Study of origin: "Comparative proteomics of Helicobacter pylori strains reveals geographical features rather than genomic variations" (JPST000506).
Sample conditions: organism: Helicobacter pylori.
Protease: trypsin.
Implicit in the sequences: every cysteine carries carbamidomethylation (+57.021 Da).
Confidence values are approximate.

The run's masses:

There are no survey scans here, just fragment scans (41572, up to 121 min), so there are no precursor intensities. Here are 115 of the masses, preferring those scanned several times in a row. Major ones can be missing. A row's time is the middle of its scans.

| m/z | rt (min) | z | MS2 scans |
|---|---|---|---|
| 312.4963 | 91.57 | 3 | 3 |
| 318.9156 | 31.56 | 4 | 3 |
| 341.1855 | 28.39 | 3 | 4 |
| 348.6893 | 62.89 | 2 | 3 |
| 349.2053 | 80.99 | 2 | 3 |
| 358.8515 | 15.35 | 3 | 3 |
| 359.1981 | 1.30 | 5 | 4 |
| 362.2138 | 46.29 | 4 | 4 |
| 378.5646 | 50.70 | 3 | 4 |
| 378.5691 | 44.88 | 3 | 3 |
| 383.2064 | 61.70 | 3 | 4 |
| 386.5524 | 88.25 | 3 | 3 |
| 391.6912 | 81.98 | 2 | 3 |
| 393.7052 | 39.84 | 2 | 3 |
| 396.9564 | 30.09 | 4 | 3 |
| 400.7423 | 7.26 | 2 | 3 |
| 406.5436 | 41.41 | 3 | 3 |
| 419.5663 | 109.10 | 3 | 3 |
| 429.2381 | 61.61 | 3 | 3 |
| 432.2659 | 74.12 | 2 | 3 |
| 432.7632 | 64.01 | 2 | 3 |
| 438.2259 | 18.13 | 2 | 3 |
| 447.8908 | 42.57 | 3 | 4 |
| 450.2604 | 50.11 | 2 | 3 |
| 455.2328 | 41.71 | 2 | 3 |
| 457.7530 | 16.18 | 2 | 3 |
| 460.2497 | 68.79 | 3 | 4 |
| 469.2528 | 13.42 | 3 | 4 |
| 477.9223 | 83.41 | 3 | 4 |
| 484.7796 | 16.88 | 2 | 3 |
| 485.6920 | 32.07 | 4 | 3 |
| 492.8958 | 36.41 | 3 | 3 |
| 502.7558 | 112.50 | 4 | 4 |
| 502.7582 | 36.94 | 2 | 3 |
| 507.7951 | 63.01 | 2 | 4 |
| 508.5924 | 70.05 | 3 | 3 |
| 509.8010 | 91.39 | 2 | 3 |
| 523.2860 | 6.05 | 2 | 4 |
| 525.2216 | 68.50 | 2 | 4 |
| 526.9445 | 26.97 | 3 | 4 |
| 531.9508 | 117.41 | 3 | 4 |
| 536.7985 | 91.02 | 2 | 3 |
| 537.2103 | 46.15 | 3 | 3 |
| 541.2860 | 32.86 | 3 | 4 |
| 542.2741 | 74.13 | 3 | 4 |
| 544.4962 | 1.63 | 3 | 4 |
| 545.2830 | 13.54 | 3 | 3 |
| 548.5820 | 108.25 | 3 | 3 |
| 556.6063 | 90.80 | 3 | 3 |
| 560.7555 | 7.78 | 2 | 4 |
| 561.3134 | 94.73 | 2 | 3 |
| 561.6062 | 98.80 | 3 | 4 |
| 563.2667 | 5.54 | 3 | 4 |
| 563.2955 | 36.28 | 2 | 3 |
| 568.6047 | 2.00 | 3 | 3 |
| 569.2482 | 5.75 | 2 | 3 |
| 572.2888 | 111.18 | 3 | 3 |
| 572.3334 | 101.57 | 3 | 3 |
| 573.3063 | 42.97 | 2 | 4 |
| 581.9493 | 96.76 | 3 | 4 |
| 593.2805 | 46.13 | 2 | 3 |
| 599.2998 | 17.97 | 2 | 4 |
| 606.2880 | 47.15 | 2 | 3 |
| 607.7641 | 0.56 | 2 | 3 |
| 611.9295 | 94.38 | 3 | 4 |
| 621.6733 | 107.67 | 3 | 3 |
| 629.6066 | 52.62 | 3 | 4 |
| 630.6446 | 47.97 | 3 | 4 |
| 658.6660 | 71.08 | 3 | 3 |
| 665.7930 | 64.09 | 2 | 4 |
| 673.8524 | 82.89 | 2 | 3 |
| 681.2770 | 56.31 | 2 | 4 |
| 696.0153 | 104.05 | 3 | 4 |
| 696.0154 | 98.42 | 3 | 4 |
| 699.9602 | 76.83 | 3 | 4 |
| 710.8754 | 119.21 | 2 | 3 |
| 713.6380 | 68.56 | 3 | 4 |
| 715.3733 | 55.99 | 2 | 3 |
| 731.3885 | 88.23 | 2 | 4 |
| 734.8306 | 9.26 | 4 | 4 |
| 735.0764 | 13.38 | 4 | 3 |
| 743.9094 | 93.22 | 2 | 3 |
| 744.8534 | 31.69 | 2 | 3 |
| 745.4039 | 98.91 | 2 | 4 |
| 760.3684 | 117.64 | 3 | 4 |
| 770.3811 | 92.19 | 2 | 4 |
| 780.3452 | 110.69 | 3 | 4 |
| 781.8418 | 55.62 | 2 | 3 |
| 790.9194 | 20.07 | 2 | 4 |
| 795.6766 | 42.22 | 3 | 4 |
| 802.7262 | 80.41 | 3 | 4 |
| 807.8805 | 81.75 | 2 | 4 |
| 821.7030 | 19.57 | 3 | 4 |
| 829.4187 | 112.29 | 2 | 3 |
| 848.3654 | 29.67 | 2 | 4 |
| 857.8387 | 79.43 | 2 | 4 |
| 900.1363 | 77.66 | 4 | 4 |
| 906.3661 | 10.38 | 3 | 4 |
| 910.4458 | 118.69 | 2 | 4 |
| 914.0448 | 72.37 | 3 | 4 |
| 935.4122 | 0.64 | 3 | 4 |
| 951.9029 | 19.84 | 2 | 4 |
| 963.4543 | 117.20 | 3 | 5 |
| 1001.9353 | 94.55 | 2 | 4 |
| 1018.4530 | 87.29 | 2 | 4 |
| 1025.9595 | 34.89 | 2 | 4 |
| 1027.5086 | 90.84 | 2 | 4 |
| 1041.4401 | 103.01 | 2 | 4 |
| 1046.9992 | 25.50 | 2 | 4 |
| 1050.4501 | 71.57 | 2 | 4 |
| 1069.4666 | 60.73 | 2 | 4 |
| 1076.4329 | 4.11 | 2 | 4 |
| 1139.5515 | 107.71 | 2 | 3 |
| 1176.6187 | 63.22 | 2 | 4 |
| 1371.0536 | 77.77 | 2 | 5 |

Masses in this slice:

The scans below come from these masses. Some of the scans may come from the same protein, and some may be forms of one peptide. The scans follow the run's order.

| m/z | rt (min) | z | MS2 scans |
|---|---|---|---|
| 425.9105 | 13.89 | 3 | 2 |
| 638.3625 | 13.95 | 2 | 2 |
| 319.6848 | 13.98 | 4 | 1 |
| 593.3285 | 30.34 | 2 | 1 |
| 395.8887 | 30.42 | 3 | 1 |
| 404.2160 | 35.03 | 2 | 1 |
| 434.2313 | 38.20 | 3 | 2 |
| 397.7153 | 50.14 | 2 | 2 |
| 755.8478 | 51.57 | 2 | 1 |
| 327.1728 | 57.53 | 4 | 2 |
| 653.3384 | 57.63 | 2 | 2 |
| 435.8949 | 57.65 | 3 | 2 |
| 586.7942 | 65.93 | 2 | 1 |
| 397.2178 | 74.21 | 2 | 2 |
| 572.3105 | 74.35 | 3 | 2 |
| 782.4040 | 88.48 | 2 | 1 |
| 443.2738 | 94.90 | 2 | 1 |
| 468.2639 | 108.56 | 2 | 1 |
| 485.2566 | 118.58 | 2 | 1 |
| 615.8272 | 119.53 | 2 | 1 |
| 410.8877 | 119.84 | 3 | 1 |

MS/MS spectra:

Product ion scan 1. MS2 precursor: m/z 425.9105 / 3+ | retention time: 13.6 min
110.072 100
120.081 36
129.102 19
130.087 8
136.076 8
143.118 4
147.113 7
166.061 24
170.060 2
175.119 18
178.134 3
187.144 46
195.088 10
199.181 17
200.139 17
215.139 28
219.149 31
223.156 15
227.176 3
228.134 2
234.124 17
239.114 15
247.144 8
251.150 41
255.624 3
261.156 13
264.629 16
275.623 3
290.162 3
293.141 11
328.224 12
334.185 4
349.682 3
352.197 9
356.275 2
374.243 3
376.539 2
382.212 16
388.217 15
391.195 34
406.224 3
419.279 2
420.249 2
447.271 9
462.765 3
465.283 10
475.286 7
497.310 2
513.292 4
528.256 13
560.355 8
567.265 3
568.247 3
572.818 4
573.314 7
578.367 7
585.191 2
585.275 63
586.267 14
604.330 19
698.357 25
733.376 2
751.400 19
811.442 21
Fragment ions:
175.119 → y1+
391.195 → y3+
528.256 → y4+
264.629 → y4++
585.275 → y5+
293.141 → y5++
698.357 → y6+
349.682 → y6++
811.442 → y7+
406.224 → y7++
462.765 → y8++
513.292 → y9++
388.217 → y10+++
251.150 → b2+
352.197 → b3+
465.283 → b4+
578.367 → b5+
255.624 → y4-H2O++
567.265 → y5-H2O+
568.247 → y5-NH3+
572.818 → y10-H2O++
334.185 → b3-H2O+
447.271 → b4-H2O+
560.355 → b5-H2O+
223.156 → a2+
187.144 → internal-TL-CO
195.088 → internal-GH
199.181 → internal-LL-CO
215.139 → internal-TL
227.176 → internal-LL
239.114 → internal-HT
328.224 → internal-TLL
110.072 → H immonium
Interpretation: IHTLLIGHSER (prob. 99%)
From: Triosephosphate isomerase (tpiA, P56076)

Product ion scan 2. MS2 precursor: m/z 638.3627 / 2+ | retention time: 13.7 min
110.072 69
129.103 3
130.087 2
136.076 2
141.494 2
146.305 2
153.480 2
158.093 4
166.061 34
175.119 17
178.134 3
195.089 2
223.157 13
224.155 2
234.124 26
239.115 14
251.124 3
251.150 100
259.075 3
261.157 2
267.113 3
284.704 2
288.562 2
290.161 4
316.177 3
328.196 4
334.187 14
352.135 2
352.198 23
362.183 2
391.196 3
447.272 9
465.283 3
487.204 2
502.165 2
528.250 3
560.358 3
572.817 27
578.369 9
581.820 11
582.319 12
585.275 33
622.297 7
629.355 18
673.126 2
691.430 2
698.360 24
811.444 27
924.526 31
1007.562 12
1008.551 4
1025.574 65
Same neutral mass as scan 1, at another charge and at about the same time. Recurring here: scan 1's b4+, b5+, y1+, y3+, y4+, y5+, y6+ and y7+.
Fragment ions:
175.119 → y1+
391.196 → y3+
528.250 → y4+
585.275 → y5+
698.360 → y6+
811.444 → y7+
924.526 → y8+
1025.574 → y9+
581.820 → y10++
251.150 → b2+
352.198 → b3+
465.283 → b4+
578.369 → b5+
158.093 → y1-NH3+
1007.562 → y9-H2O+
1008.551 → y9-NH3+
572.817 → y10-H2O++
334.187 → b3-H2O+
447.272 → b4-H2O+
560.358 → b5-H2O+
223.157 → a2+
629.355 → parent-H2O++
195.089 → internal-GH
239.115 → internal-HT
110.072 → H immonium
582.319 → y10++ 13C
Interpretation: IHTLLIGHSER (prob. 99%)
From: Triosephosphate isomerase (tpiA, P56076)

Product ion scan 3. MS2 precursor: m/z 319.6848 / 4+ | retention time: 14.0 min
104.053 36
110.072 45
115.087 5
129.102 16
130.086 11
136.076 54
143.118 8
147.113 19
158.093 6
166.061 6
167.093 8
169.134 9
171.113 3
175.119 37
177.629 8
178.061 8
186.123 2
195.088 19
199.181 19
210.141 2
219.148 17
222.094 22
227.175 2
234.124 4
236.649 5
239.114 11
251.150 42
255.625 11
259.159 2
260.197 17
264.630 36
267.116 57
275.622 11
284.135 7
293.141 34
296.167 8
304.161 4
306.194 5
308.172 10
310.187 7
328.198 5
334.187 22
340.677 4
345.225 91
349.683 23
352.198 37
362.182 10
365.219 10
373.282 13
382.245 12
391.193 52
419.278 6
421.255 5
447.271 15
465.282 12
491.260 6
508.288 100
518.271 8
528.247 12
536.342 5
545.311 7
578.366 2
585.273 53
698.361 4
Same neutral mass as scan 1, at another charge and at about the same time. Shared peaks include that scan's y1+, y3+, y4+, y4++, y5+, y5++, y6+ and y6++.
Fragment ions:
175.119 → y1+
304.161 → y2+
391.193 → y3+
528.247 → y4+
264.630 → y4++
585.273 → y5+
293.141 → y5++
698.361 → y6+
349.683 → y6++
251.150 → b2+
352.198 → b3+
465.282 → b4+
578.366 → b5+
158.093 → y1-NH3+
255.625 → y4-H2O++
284.135 → y5-H2O++
340.677 → y6-H2O++
334.187 → b3-H2O+
447.271 → b4-H2O+
308.172 → internal-IGH
421.255 → internal-LIGH
110.072 → H immonium
Interpretation: IHTLLIGHSER (prob. 99%)
From: Triosephosphate isomerase (tpiA, P56076)

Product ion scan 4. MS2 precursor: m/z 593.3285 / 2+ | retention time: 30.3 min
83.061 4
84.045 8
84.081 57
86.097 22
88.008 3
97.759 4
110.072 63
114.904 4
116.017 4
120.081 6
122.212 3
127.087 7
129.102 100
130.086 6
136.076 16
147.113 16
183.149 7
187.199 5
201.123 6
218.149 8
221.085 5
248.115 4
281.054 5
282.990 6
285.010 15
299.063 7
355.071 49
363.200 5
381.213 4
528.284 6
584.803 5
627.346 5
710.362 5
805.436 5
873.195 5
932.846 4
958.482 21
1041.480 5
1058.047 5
Fragment ions:
147.113 → y1+
218.149 → y2+
381.213 → y3+
528.284 → y4+
627.346 → y5+
958.482 → y8+
805.436 → b7+
129.102 → y1-H2O+
130.086 → y1-NH3+
201.123 → y2-NH3+
363.200 → y3-H2O+
84.045 → E-H2O immonium
84.081 → K-NH3 immonium
120.081 → F immonium
136.076 → Y immonium
Interpretation: KVTTEVFYAK (prob. 99%)
From: 6-phosphogluconolactonase (pgl, A0AAD1DCH5)

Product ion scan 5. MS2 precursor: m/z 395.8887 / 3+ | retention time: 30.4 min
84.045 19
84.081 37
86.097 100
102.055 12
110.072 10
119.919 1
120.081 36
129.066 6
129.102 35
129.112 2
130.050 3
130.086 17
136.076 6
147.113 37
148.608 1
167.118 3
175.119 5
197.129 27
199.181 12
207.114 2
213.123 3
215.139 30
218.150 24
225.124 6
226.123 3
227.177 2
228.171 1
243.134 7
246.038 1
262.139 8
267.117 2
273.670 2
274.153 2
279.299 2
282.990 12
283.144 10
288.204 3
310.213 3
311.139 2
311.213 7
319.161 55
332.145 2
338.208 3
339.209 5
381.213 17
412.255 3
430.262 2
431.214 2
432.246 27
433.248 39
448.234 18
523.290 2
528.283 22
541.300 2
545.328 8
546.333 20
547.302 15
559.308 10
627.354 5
The same neutral mass as scan 4, in a different charge state and at about the same time. Recurring here: that scan's y1+, y2+, y3+, y4+ and y5+.
Fragment ions:
147.113 → y1+
218.150 → y2+
381.213 → y3+
528.283 → y4+
627.354 → y5+
228.171 → b2+
430.262 → b4+
559.308 → b5+
129.102 → y1-H2O+
130.086 → y1-NH3+
412.255 → b4-H2O+
541.300 → b5-H2O+
332.145 → internal-TTE
431.214 → internal-VTTE
84.045 → E-H2O immonium
84.081 → K-NH3 immonium
102.055 → E immonium
120.081 → F immonium
136.076 → Y immonium
Interpretation: KVTTEVFYAK (prob. 99%)
From: 6-phosphogluconolactonase (pgl, A0AAD1DCH5)

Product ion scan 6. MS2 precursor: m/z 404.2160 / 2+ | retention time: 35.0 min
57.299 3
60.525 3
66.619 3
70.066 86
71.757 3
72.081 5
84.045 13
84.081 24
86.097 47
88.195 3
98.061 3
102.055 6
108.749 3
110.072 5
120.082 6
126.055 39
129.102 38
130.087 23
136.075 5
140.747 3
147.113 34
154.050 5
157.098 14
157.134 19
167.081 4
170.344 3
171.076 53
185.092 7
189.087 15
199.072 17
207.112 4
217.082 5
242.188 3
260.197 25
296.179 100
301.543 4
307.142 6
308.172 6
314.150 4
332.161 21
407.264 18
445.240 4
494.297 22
Fragment ions:
147.113 → y1+
260.197 → y2+
407.264 → y3+
494.297 → y4+
296.179 → y5++
217.082 → b2+
129.102 → y1-H2O+
130.087 → y1-NH3+
242.188 → y2-H2O+
199.072 → b2-H2O+
102.055 → a1+
189.087 → a2+
157.098 → internal-SP-CO
167.081 → internal-SP-H2O
185.092 → internal-SP
314.150 → internal-PSF-H2O
332.161 → internal-PSF
70.066 → P immonium
84.045 → E-H2O immonium
84.081 → K-NH3 immonium
86.097 → L/I immonium
120.082 → F immonium
Interpretation: ESPSFLK (prob. 95%)
From: Triosephosphate isomerase (tpiA, P56076)

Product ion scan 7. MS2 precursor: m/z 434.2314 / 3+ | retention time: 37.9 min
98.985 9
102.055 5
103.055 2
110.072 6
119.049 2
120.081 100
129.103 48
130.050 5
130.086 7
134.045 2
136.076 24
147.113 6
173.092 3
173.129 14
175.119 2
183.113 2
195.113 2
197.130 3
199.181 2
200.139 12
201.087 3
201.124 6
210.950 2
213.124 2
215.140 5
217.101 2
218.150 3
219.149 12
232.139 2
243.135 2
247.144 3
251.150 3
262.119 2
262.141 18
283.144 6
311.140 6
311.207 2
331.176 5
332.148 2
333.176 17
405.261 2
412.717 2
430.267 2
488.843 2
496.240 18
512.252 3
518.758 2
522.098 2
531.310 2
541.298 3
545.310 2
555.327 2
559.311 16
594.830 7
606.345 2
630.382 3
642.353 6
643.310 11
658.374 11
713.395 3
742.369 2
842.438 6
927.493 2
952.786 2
Relative to scan 5, the neutral mass is about 115.03 Da heavier. Recurring here: scan 5's b4+ and b5+. Shifted by that mass: that scan's y1+ to 262.141 (y2+ here), y2+ to 333.176 (y3+ here), y3+ to 496.240 (y4+ here), y4+ to 643.310 (y5+ here), y5+ to 742.369 (y6+ here).
Fragment ions:
134.045 → y1+
262.141 → y2+
333.176 → y3+
496.240 → y4+
643.310 → y5+
742.369 → y6+
430.267 → b4+
559.311 → b5+
658.374 → b6+
311.207 → b3-H2O+
541.298 → b5-H2O+
630.382 → a6+
173.129 → internal-VT-CO
183.113 → internal-VT-H2O
200.139 → internal-AK
201.124 → internal-VT
219.149 → internal-VF-CO
247.144 → internal-VF
283.144 → internal-FY-CO
311.140 → internal-FY
332.148 → internal-TTE
102.055 → E immonium
120.081 → F immonium
136.076 → Y immonium
Interpretation: KVTTEVFYAKN[Deamidated] (prob. 99%)
From: 6-phosphogluconolactonase (pgl, A0AAD1DCH5)

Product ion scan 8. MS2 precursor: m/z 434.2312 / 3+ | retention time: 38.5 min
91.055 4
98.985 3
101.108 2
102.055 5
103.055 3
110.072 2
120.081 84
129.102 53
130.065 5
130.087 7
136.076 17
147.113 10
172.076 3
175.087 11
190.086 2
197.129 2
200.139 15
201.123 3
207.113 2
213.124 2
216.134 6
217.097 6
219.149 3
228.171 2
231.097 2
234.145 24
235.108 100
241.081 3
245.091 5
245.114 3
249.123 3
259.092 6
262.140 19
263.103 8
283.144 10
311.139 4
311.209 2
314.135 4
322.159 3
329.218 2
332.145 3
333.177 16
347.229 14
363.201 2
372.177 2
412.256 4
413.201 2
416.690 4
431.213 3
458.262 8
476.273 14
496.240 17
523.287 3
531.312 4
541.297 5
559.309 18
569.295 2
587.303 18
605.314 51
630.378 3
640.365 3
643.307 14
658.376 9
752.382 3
Same precursor as scan 7. Recurring here: that scan's b5+, b6+, y2+, y3+, y4+ and y5+.
Fragment ions:
262.140 → y2+
333.177 → y3+
496.240 → y4+
643.307 → y5+
322.159 → y5++
228.171 → b2+
329.218 → b3+
559.309 → b5+
658.376 → b6+
245.114 → y2-NH3+
311.209 → b3-H2O+
412.256 → b4-H2O+
541.297 → b5-H2O+
640.365 → b6-H2O+
101.108 → a1+
531.312 → a5+
630.378 → a6+
314.135 → internal-TTE-H2O
332.145 → internal-TTE
363.201 → internal-YAK
431.213 → internal-VTTE
102.055 → E immonium
120.081 → F immonium
136.076 → Y immonium
Interpretation: KVTTEVFYAKN[Deamidated] (prob. 99%)
From: 6-phosphogluconolactonase (pgl, A0AAD1DCH5)

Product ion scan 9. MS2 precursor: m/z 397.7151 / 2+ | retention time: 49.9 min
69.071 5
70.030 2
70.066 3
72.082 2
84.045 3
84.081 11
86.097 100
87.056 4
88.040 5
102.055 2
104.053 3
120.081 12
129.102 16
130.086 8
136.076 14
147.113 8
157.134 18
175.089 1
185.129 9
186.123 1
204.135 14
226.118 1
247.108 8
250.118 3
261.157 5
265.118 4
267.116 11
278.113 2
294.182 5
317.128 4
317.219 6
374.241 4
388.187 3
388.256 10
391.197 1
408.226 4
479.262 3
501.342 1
Fragment ions:
147.113 → y1+
294.182 → y2+
408.226 → y3+
479.262 → y4+
185.129 → b2+
129.102 → y1-H2O+
130.086 → y1-NH3+
391.197 → y3-NH3+
157.134 → a2+
317.128 → internal-MAN
84.081 → K-NH3 immonium
86.097 → L/I immonium
87.056 → N immonium
104.053 → M immonium
120.081 → F immonium
Interpretation: IAMANFK (prob. 99%)
From: Triosephosphate isomerase (tpiA, P56076)

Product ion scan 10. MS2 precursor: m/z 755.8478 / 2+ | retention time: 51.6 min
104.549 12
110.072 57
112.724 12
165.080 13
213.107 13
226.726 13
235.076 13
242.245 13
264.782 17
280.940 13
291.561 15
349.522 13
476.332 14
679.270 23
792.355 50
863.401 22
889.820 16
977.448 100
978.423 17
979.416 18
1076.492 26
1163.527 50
Fragment ions:
679.270 → y5+
792.355 → y6+
863.401 → y7+
977.448 → y8+
1076.492 → y9+
1163.527 → y10+
235.076 → internal-SM[Oxidation]
Interpretation: LSM[Oxidation]SVNALENCEK (prob. 99%)
From: 6-phosphogluconolactonase (pgl, A0AAD1DCH5)

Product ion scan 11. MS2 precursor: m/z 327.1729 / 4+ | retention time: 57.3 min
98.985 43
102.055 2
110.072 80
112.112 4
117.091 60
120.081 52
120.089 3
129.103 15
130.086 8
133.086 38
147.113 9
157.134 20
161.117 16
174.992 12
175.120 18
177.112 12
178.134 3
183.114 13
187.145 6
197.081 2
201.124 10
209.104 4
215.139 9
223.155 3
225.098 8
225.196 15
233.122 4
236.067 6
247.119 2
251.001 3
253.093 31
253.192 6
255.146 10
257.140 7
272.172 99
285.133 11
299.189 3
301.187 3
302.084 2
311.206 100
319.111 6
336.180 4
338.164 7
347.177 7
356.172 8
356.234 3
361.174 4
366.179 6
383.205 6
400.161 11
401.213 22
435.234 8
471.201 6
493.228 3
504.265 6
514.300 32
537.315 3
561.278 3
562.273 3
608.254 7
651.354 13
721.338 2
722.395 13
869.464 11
Fragment ions:
175.120 → y1+
272.172 → y2+
401.213 → y3+
514.300 → y4+
651.354 → y5+
722.395 → y6+
869.464 → y7+
435.234 → y7++
336.180 → y8+++
561.278 → y9++
255.146 → y2-NH3+
383.205 → y3-H2O+
157.134 → a2+
209.104 → internal-AH
225.098 → internal-DH-CO
253.093 → internal-DH
257.140 → internal-HF-CO
285.133 → internal-HF
356.172 → internal-HFA
366.179 → internal-LDH
400.161 → internal-DHF
471.201 → internal-DHFA
493.228 → internal-HFAH
102.055 → E immonium
110.072 → H immonium
120.081 → F immonium
Interpretation: ALDHFAHLEPR (prob. 99%)
From: ATP-dependent protease subunit HslV (hslV, O25253)

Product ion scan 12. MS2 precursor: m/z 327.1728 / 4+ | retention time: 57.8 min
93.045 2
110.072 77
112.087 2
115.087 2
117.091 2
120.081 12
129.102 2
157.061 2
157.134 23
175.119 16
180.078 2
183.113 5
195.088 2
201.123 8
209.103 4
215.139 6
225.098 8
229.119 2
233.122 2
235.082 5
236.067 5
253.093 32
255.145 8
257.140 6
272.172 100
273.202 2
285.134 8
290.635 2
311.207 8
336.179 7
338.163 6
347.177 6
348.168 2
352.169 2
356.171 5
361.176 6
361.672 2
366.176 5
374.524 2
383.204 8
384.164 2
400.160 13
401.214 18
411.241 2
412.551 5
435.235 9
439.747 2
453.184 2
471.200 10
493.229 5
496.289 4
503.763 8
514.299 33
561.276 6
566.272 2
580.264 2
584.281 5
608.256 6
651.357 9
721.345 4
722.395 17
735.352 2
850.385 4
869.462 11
The same precursor as scan 11. Shared peaks include scan 11's y3+, y4+, y5+, y6+, y7+, y7++, y8+++ and y9++.
Fragment ions:
175.119 → y1+
272.172 → y2+
401.214 → y3+
514.299 → y4+
651.357 → y5+
722.395 → y6+
869.462 → y7+
435.235 → y7++
503.763 → y8++
336.179 → y8+++
561.276 → y9++
374.524 → y9+++
584.281 → b5+
255.145 → y2-NH3+
383.204 → y3-H2O+
496.289 → y4-H2O+
157.134 → a2+
201.123 → internal-LD-CO
209.103 → internal-AH
225.098 → internal-DH-CO
229.119 → internal-LD
253.093 → internal-DH
257.140 → internal-HF-CO
285.134 → internal-HF
356.171 → internal-HFA
366.176 → internal-LDH
400.160 → internal-DHF
471.200 → internal-DHFA
493.229 → internal-HFAH
110.072 → H immonium
112.087 → R-NH3 immonium
120.081 → F immonium
Interpretation: ALDHFAHLEPR (prob. 99%)
From: ATP-dependent protease subunit HslV (hslV, O25253)

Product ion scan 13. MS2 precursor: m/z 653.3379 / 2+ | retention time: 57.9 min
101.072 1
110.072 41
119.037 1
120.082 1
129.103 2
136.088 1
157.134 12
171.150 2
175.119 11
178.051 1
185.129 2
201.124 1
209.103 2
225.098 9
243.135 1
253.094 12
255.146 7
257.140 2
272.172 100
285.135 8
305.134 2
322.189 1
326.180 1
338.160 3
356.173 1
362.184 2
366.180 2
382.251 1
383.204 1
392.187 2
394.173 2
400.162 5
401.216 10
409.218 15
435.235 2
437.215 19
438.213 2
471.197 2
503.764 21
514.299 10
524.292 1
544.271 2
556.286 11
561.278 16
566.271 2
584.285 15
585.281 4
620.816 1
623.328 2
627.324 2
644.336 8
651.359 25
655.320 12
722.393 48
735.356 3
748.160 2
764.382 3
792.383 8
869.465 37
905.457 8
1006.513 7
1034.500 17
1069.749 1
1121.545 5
The same neutral mass as scan 12, in a different charge state and at about the same time. The peaks in common include scan 12's y3+, y4+, y5+, y6+, y7+, y7++, y8++ and y9++.
Fragment ions:
175.119 → y1+
272.172 → y2+
401.216 → y3+
514.299 → y4+
651.359 → y5+
326.180 → y5++
722.393 → y6+
869.465 → y7+
435.235 → y7++
1006.513 → y8+
503.764 → y8++
1121.545 → y9+
561.278 → y9++
185.129 → b2+
437.215 → b4+
584.285 → b5+
655.320 → b6+
792.383 → b7+
905.457 → b8+
1034.500 → b9+
255.146 → y2-NH3+
383.204 → y3-H2O+
566.271 → b5-H2O+
157.134 → a2+
409.218 → a4+
556.286 → a5+
627.324 → a6+
764.382 → a7+
644.336 → parent-H2O++
209.103 → internal-AH
225.098 → internal-DH-CO
243.135 → internal-LE
253.094 → internal-DH
257.140 → internal-HF-CO
285.135 → internal-HF
322.189 → internal-AHL
356.173 → internal-HFA
366.180 → internal-LDH
400.162 → internal-DHF
471.197 → internal-DHFA
110.072 → H immonium
120.082 → F immonium
Interpretation: ALDHFAHLEPR (prob. 99%)
From: ATP-dependent protease subunit HslV (hslV, O25253)

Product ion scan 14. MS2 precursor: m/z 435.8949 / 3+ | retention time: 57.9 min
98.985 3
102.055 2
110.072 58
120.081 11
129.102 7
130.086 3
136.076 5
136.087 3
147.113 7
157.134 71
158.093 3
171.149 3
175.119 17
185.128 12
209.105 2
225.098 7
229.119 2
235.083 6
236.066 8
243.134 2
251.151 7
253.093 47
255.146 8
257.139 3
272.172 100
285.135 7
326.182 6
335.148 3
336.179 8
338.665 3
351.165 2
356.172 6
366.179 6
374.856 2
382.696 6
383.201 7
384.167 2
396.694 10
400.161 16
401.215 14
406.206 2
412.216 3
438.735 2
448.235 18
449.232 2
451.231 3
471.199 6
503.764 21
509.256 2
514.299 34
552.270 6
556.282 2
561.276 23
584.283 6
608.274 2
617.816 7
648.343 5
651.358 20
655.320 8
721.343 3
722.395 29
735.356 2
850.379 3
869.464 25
The same neutral mass as scan 11, in a different charge state. The peaks in common include that scan's y2+, y3+, y4+, y5+, y6+, y7+, y8+++ and y9++.
Fragment ions:
175.119 → y1+
272.172 → y2+
401.215 → y3+
514.299 → y4+
651.358 → y5+
326.182 → y5++
722.395 → y6+
869.464 → y7+
503.764 → y8++
336.179 → y8+++
561.276 → y9++
617.816 → y10++
412.216 → y10+++
185.128 → b2+
584.283 → b5+
655.320 → b6+
396.694 → b7++
158.093 → y1-NH3+
255.146 → y2-NH3+
383.201 → y3-H2O+
552.270 → y9-H2O++
157.134 → a2+
209.105 → internal-AH
225.098 → internal-DH-CO
229.119 → internal-LD
243.134 → internal-LE
251.151 → internal-HL
253.093 → internal-DH
257.139 → internal-HF-CO
285.135 → internal-HF
356.172 → internal-HFA
366.179 → internal-LDH
400.161 → internal-DHF
451.231 → internal-AHLE
471.199 → internal-DHFA
102.055 → E immonium
110.072 → H immonium
120.081 → F immonium
Interpretation: ALDHFAHLEPR (prob. 99%)
From: ATP-dependent protease subunit HslV (hslV, O25253)

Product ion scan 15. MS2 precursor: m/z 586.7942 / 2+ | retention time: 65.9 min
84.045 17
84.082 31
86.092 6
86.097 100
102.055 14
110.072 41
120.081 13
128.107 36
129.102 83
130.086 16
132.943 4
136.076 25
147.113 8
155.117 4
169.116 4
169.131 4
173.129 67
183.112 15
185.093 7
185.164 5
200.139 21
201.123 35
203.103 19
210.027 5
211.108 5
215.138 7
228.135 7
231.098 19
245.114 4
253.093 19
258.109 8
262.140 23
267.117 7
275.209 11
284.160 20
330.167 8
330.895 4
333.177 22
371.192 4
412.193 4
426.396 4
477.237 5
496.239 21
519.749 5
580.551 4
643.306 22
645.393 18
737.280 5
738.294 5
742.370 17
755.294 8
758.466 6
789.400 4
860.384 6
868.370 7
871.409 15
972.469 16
Against scan 8, the neutral mass is about 128.10 Da lighter. Recurring here: scan 8's y2+, y3+, y4+ and y5+. Shifted by that mass: scan 8's b3+ to 201.123 (b2+ here).
Fragment ions:
262.140 → y2+
333.177 → y3+
496.239 → y4+
643.306 → y5+
742.370 → y6+
871.409 → y7+
972.469 → y8+
201.123 → b2+
245.114 → y2-NH3+
183.112 → b2-H2O+
284.160 → b3-H2O+
173.129 → a2+
330.167 → internal-TEV
477.237 → internal-TEVF
84.045 → E-H2O immonium
84.082 → K-NH3 immonium
102.055 → E immonium
120.081 → F immonium
136.076 → Y immonium
Interpretation: VTTEVFYAKN[Deamidated] (prob. 99%)
From: 6-phosphogluconolactonase (pgl, A0AAD1DCH5)

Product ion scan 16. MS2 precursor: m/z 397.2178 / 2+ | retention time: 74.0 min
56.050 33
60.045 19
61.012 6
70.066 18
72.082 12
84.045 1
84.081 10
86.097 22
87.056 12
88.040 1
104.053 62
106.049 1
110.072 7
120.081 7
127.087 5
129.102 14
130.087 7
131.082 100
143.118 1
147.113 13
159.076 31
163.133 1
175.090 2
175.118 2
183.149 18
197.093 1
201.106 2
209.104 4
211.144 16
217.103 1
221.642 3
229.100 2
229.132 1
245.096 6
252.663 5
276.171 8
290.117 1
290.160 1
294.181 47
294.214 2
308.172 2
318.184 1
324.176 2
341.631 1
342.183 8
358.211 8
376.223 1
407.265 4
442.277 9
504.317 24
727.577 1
Fragment ions:
147.113 → y1+
294.181 → y2+
407.265 → y3+
504.317 → y4+
252.663 → y4++
318.184 → y5++
159.076 → b2+
290.117 → b3+
129.102 → y1-H2O+
130.087 → y1-NH3+
276.171 → y2-H2O+
60.045 → a1+
131.082 → a2+
183.149 → internal-PI-CO
201.106 → internal-MP-CO
211.144 → internal-PI
229.100 → internal-MP
342.183 → internal-MPI
358.211 → internal-PIF
70.066 → P immonium
84.081 → K-NH3 immonium
86.097 → L/I immonium
104.053 → M immonium
120.081 → F immonium
Interpretation: SAMPIFK (prob. 99%)
From: Triosephosphate isomerase (tpiA, P56076)

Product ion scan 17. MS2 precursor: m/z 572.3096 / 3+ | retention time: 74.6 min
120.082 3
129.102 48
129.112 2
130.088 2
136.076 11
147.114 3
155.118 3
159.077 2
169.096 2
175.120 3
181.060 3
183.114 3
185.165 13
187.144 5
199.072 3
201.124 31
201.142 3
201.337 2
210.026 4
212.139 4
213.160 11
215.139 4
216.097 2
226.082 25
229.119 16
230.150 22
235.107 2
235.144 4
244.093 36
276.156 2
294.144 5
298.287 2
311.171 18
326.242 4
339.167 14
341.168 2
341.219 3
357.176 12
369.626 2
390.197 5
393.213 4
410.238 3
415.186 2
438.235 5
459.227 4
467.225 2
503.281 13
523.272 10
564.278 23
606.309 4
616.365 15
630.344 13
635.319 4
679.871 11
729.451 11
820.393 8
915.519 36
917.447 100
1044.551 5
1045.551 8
Fragment ions:
175.120 → y1+
467.225 → y3+
564.278 → y4+
635.319 → y5+
820.393 → y7+
917.447 → y8+
459.227 → y8++
1045.551 → y9+
523.272 → y9++
630.344 → y11++
679.871 → y12++
244.093 → b2+
357.176 → b3+
226.082 → b2-H2O+
339.167 → b3-H2O+
438.235 → b4-H2O+
216.097 → a2+
169.096 → internal-PA
185.165 → internal-IV-CO
187.144 → internal-LT-CO
212.139 → internal-TK-H2O
213.160 → internal-IV
215.139 → internal-LT
230.150 → internal-TK
326.242 → internal-IVL
129.112 → R immonium
136.076 → Y immonium
Interpretation: ENIVLTKPANAPYER (prob. 99%)
From: 6-phosphogluconolactonase (pgl, A0AAD1DCH5)

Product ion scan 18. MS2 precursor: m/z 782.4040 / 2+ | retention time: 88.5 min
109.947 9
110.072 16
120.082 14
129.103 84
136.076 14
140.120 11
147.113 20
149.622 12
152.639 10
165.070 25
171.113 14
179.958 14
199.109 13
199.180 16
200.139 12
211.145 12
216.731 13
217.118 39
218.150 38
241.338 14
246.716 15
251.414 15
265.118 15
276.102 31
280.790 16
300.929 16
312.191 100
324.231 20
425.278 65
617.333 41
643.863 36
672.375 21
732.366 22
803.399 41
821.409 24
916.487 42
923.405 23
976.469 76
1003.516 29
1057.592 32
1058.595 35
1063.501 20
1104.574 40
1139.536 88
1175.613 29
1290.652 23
Fragment ions:
147.113 → y1+
218.150 → y2+
976.469 → y10+
1139.536 → y11+
199.109 → b2+
312.191 → b3+
425.278 → b4+
129.103 → y1-H2O+
200.139 → y2-H2O+
171.113 → a2+
324.231 → internal-PLL
136.076 → Y immonium
Interpretation: TPLLYGGSVNTQN[Deamidated]AK (prob. 70%) or TPLLYGGSVN[Deamidated]TQNAK (prob. 15%)
Same sequence; the site is what is uncertain.
From: Triosephosphate isomerase (tpiA, P56076)

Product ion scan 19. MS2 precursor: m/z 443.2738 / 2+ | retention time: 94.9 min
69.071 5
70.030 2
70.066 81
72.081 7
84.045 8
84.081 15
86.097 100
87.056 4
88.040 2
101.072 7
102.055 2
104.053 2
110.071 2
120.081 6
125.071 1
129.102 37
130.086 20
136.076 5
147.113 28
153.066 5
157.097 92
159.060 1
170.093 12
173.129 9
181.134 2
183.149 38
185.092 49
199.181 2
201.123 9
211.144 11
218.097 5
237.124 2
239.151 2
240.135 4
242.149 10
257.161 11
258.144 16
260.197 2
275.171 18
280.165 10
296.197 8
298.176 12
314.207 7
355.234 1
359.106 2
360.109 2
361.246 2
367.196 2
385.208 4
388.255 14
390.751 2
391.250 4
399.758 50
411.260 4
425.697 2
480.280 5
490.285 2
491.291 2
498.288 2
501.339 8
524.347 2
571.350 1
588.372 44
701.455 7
Fragment ions:
147.113 → y1+
275.171 → y2+
388.255 → y3+
501.339 → y4+
588.372 → y5+
701.455 → y6+
399.758 → y7++
185.092 → b2+
298.176 → b3+
385.208 → b4+
498.288 → b5+
129.102 → y1-H2O+
130.086 → y1-NH3+
257.161 → y2-H2O+
258.144 → y2-NH3+
571.350 → y5-NH3+
390.751 → y7-H2O++
280.165 → b3-H2O+
367.196 → b4-H2O+
480.280 → b5-H2O+
157.097 → a2+
173.129 → internal-IS-CO
183.149 → internal-PI-CO
201.123 → internal-IS
211.144 → internal-PI
242.149 → internal-LQ
296.197 → internal-ISL-H2O
314.207 → internal-ISL
355.234 → internal-LLQ
411.260 → internal-PISL
524.347 → internal-PISLL
70.066 → P immonium
84.045 → Q-NH3 immonium
84.081 → K-NH3 immonium
86.097 → L/I immonium
101.072 → Q immonium
Interpretation: SPISLLQK (prob. 99%)
From: 6-phosphogluconolactonase (pgl, A0AAD1DCH5)

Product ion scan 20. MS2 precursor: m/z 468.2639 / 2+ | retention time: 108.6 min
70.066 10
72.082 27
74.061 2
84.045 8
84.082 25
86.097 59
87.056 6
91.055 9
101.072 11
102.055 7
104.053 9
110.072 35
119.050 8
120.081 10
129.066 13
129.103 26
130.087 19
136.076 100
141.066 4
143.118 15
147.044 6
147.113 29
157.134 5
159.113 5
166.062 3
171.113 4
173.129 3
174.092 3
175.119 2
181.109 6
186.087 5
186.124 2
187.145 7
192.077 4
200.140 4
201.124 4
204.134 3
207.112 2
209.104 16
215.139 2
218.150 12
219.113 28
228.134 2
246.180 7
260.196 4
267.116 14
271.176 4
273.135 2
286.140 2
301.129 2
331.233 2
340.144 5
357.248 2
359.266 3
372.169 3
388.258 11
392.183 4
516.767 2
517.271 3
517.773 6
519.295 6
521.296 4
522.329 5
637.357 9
Fragment ions:
147.113 → y1+
246.180 → y2+
359.266 → y3+
522.329 → y4+
637.357 → y5+
129.066 → b2+
186.087 → b3+
129.103 → y1-H2O+
130.087 → y1-NH3+
101.072 → a2+
143.118 → internal-GL-CO
171.113 → internal-GL
228.134 → internal-GGL
286.140 → internal-GLD
392.183 → internal-LDY
72.082 → V immonium
84.082 → K-NH3 immonium
86.097 → L/I immonium
136.076 → Y immonium
Interpretation: AGGLDYLVK (prob. 99%)
From: C4-dicarboxylate transporter DcuA (HG562_03325, A0AAE7PN74)

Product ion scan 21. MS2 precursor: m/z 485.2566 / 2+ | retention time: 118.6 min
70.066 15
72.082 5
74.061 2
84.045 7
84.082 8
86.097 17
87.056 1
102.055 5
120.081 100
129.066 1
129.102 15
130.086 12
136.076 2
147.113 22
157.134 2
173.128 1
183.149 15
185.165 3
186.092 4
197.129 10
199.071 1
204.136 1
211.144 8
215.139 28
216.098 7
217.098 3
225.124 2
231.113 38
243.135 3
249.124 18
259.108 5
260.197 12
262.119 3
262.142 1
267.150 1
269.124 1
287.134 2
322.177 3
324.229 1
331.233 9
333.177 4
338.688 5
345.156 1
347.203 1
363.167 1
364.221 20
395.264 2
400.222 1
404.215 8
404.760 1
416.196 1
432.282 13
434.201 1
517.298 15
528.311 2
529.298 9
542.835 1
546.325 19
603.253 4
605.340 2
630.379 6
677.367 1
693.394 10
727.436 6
Fragment ions:
147.113 → y1+
260.197 → y2+
331.233 → y3+
432.282 → y4+
546.325 → y5+
693.394 → y6+
347.203 → y6++
129.102 → y1-H2O+
130.086 → y1-NH3+
528.311 → y5-H2O+
529.298 → y5-NH3+
338.688 → y6-NH3++
259.108 → b2-H2O+
102.055 → a1+
249.124 → a2+
216.098 → internal-NT
262.119 → internal-FN
269.124 → internal-NTA-H2O
287.134 → internal-NTA
345.156 → internal-FNT-H2O
363.167 → internal-FNT
400.222 → internal-NTAL
434.201 → internal-FNTA
74.061 → T immonium
84.045 → E-H2O immonium
84.082 → K-NH3 immonium
86.097 → L/I immonium
87.056 → N immonium
120.081 → F immonium
Interpretation: EFFNTALK (prob. 95%)
From: 6-phosphogluconolactonase (pgl, A0AAD1DCH5)
Probable second peptide in the scan: ELPLLAADK, charge 2, m/z 485.28; its peaks: b2+ 243.135, y2+ 262.142, y3+ 333.177, y4+ 404.215, y5+ 517.298, y6+ 630.379, y7+ 727.436

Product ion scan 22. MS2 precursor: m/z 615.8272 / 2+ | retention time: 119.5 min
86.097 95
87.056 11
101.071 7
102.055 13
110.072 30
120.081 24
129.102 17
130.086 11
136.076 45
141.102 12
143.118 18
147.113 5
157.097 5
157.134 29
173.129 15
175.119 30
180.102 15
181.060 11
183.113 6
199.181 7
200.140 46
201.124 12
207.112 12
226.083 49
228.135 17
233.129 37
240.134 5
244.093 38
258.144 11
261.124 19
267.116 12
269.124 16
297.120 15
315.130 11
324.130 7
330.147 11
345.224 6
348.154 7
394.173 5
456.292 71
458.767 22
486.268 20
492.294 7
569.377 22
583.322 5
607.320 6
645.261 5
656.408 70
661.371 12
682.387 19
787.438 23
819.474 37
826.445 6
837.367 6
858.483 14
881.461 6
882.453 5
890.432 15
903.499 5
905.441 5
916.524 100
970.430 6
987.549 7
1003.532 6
Fragment ions:
175.119 → y1+
456.292 → y4+
569.377 → y5+
656.408 → y6+
819.474 → y7+
916.524 → y8+
458.767 → y8++
244.093 → b2+
315.130 → b3+
226.083 → b2-H2O+
297.120 → b3-H2O+
394.173 → b4-H2O+
102.055 → a1+
607.320 → parent-NH3++
173.129 → internal-SL-CO
183.113 → internal-SL-H2O
201.124 → internal-SL
233.129 → internal-PY-CO
261.124 → internal-PY
330.147 → internal-PYS-H2O
348.154 → internal-PYS
86.097 → L/I immonium
87.056 → N immonium
136.076 → Y immonium
Interpretation: ENAPYSLPIAR (prob. 99%)
From: 6-phosphogluconolactonase (pgl, A0AAD1DCH5)

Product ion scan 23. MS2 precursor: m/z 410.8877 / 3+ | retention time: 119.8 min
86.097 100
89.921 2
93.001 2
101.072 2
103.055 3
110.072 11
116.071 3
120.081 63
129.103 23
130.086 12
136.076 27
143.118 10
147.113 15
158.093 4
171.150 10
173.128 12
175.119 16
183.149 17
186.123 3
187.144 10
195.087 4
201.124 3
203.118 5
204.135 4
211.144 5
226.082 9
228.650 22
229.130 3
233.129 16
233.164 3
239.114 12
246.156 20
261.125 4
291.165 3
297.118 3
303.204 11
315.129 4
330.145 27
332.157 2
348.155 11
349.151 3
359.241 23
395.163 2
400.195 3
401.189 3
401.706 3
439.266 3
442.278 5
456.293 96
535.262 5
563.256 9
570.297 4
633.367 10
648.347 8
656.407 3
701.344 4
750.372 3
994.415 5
Same neutral mass as scan 22, at another charge and at about the same time. The peaks in common include that scan's b3+, y1+, y4+ and y6+.
Fragment ions:
175.119 → y1+
246.156 → y2+
359.241 → y3+
456.293 → y4+
228.650 → y4++
656.407 → y6+
315.129 → b3+
158.093 → y1-NH3+
229.130 → y2-NH3+
439.266 → y4-NH3+
226.082 → b2-H2O+
297.118 → b3-H2O+
173.128 → internal-SL-CO
183.149 → internal-LP-CO
201.124 → internal-SL
211.144 → internal-LP
233.129 → internal-PY-CO
261.125 → internal-PY
330.145 → internal-PYS-H2O
348.155 → internal-PYS
86.097 → L/I immonium
136.076 → Y immonium
Interpretation: ENAPYSLPIAR (prob. 99%)
From: 6-phosphogluconolactonase (pgl, A0AAD1DCH5)

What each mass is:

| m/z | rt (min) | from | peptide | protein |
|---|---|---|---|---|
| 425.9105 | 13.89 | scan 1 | IHTLLIGHSER | tpiA |
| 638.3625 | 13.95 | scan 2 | IHTLLIGHSER | tpiA |
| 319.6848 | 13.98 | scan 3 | IHTLLIGHSER | tpiA |
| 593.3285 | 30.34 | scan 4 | KVTTEVFYAK | pgl |
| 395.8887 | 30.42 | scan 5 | KVTTEVFYAK | pgl |
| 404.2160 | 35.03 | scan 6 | ESPSFLK | tpiA |
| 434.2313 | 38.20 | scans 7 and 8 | KVTTEVFYAKN[Deamidated] | pgl |
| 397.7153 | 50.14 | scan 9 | IAMANFK | tpiA |
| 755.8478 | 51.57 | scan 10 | LSM[Oxidation]SVNALENCEK | pgl |
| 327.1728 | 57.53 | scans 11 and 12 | ALDHFAHLEPR | hslV |
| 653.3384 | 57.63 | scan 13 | ALDHFAHLEPR | hslV |
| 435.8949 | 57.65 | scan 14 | ALDHFAHLEPR | hslV |
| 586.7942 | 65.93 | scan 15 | VTTEVFYAKN[Deamidated] | pgl |
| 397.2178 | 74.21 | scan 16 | SAMPIFK | tpiA |
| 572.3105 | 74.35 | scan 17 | ENIVLTKPANAPYER | pgl |
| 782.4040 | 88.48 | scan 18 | TPLLYGGSVNTQN[Deamidated]AK (site uncertain) | tpiA |
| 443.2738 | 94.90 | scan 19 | SPISLLQK | pgl |
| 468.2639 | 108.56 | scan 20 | AGGLDYLVK | C4-dicarboxylate transporter DcuA (A0AAE7PN74) |
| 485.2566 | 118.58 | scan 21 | EFFNTALK | pgl |
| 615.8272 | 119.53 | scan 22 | ENAPYSLPIAR | pgl |
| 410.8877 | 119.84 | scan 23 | ENAPYSLPIAR | pgl |

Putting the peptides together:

- Scans 1, 2, 3, 6, 9, 16 and 18: 5 peptides of Triosephosphate isomerase (tpiA, P56076). These scans cover residues 4-17, 83-93, 99-105 and 190-204 of its 234 residues.
- Scans 4, 5, 7, 8, 10, 15, 17, 19, 21, 22 and 23: 8 peptides of 6-phosphogluconolactonase (pgl, A0AAD1DCH5). These scans cover residues 24-31, 45-52, 154-181, 201-211 and 217-227 of its 227 residues.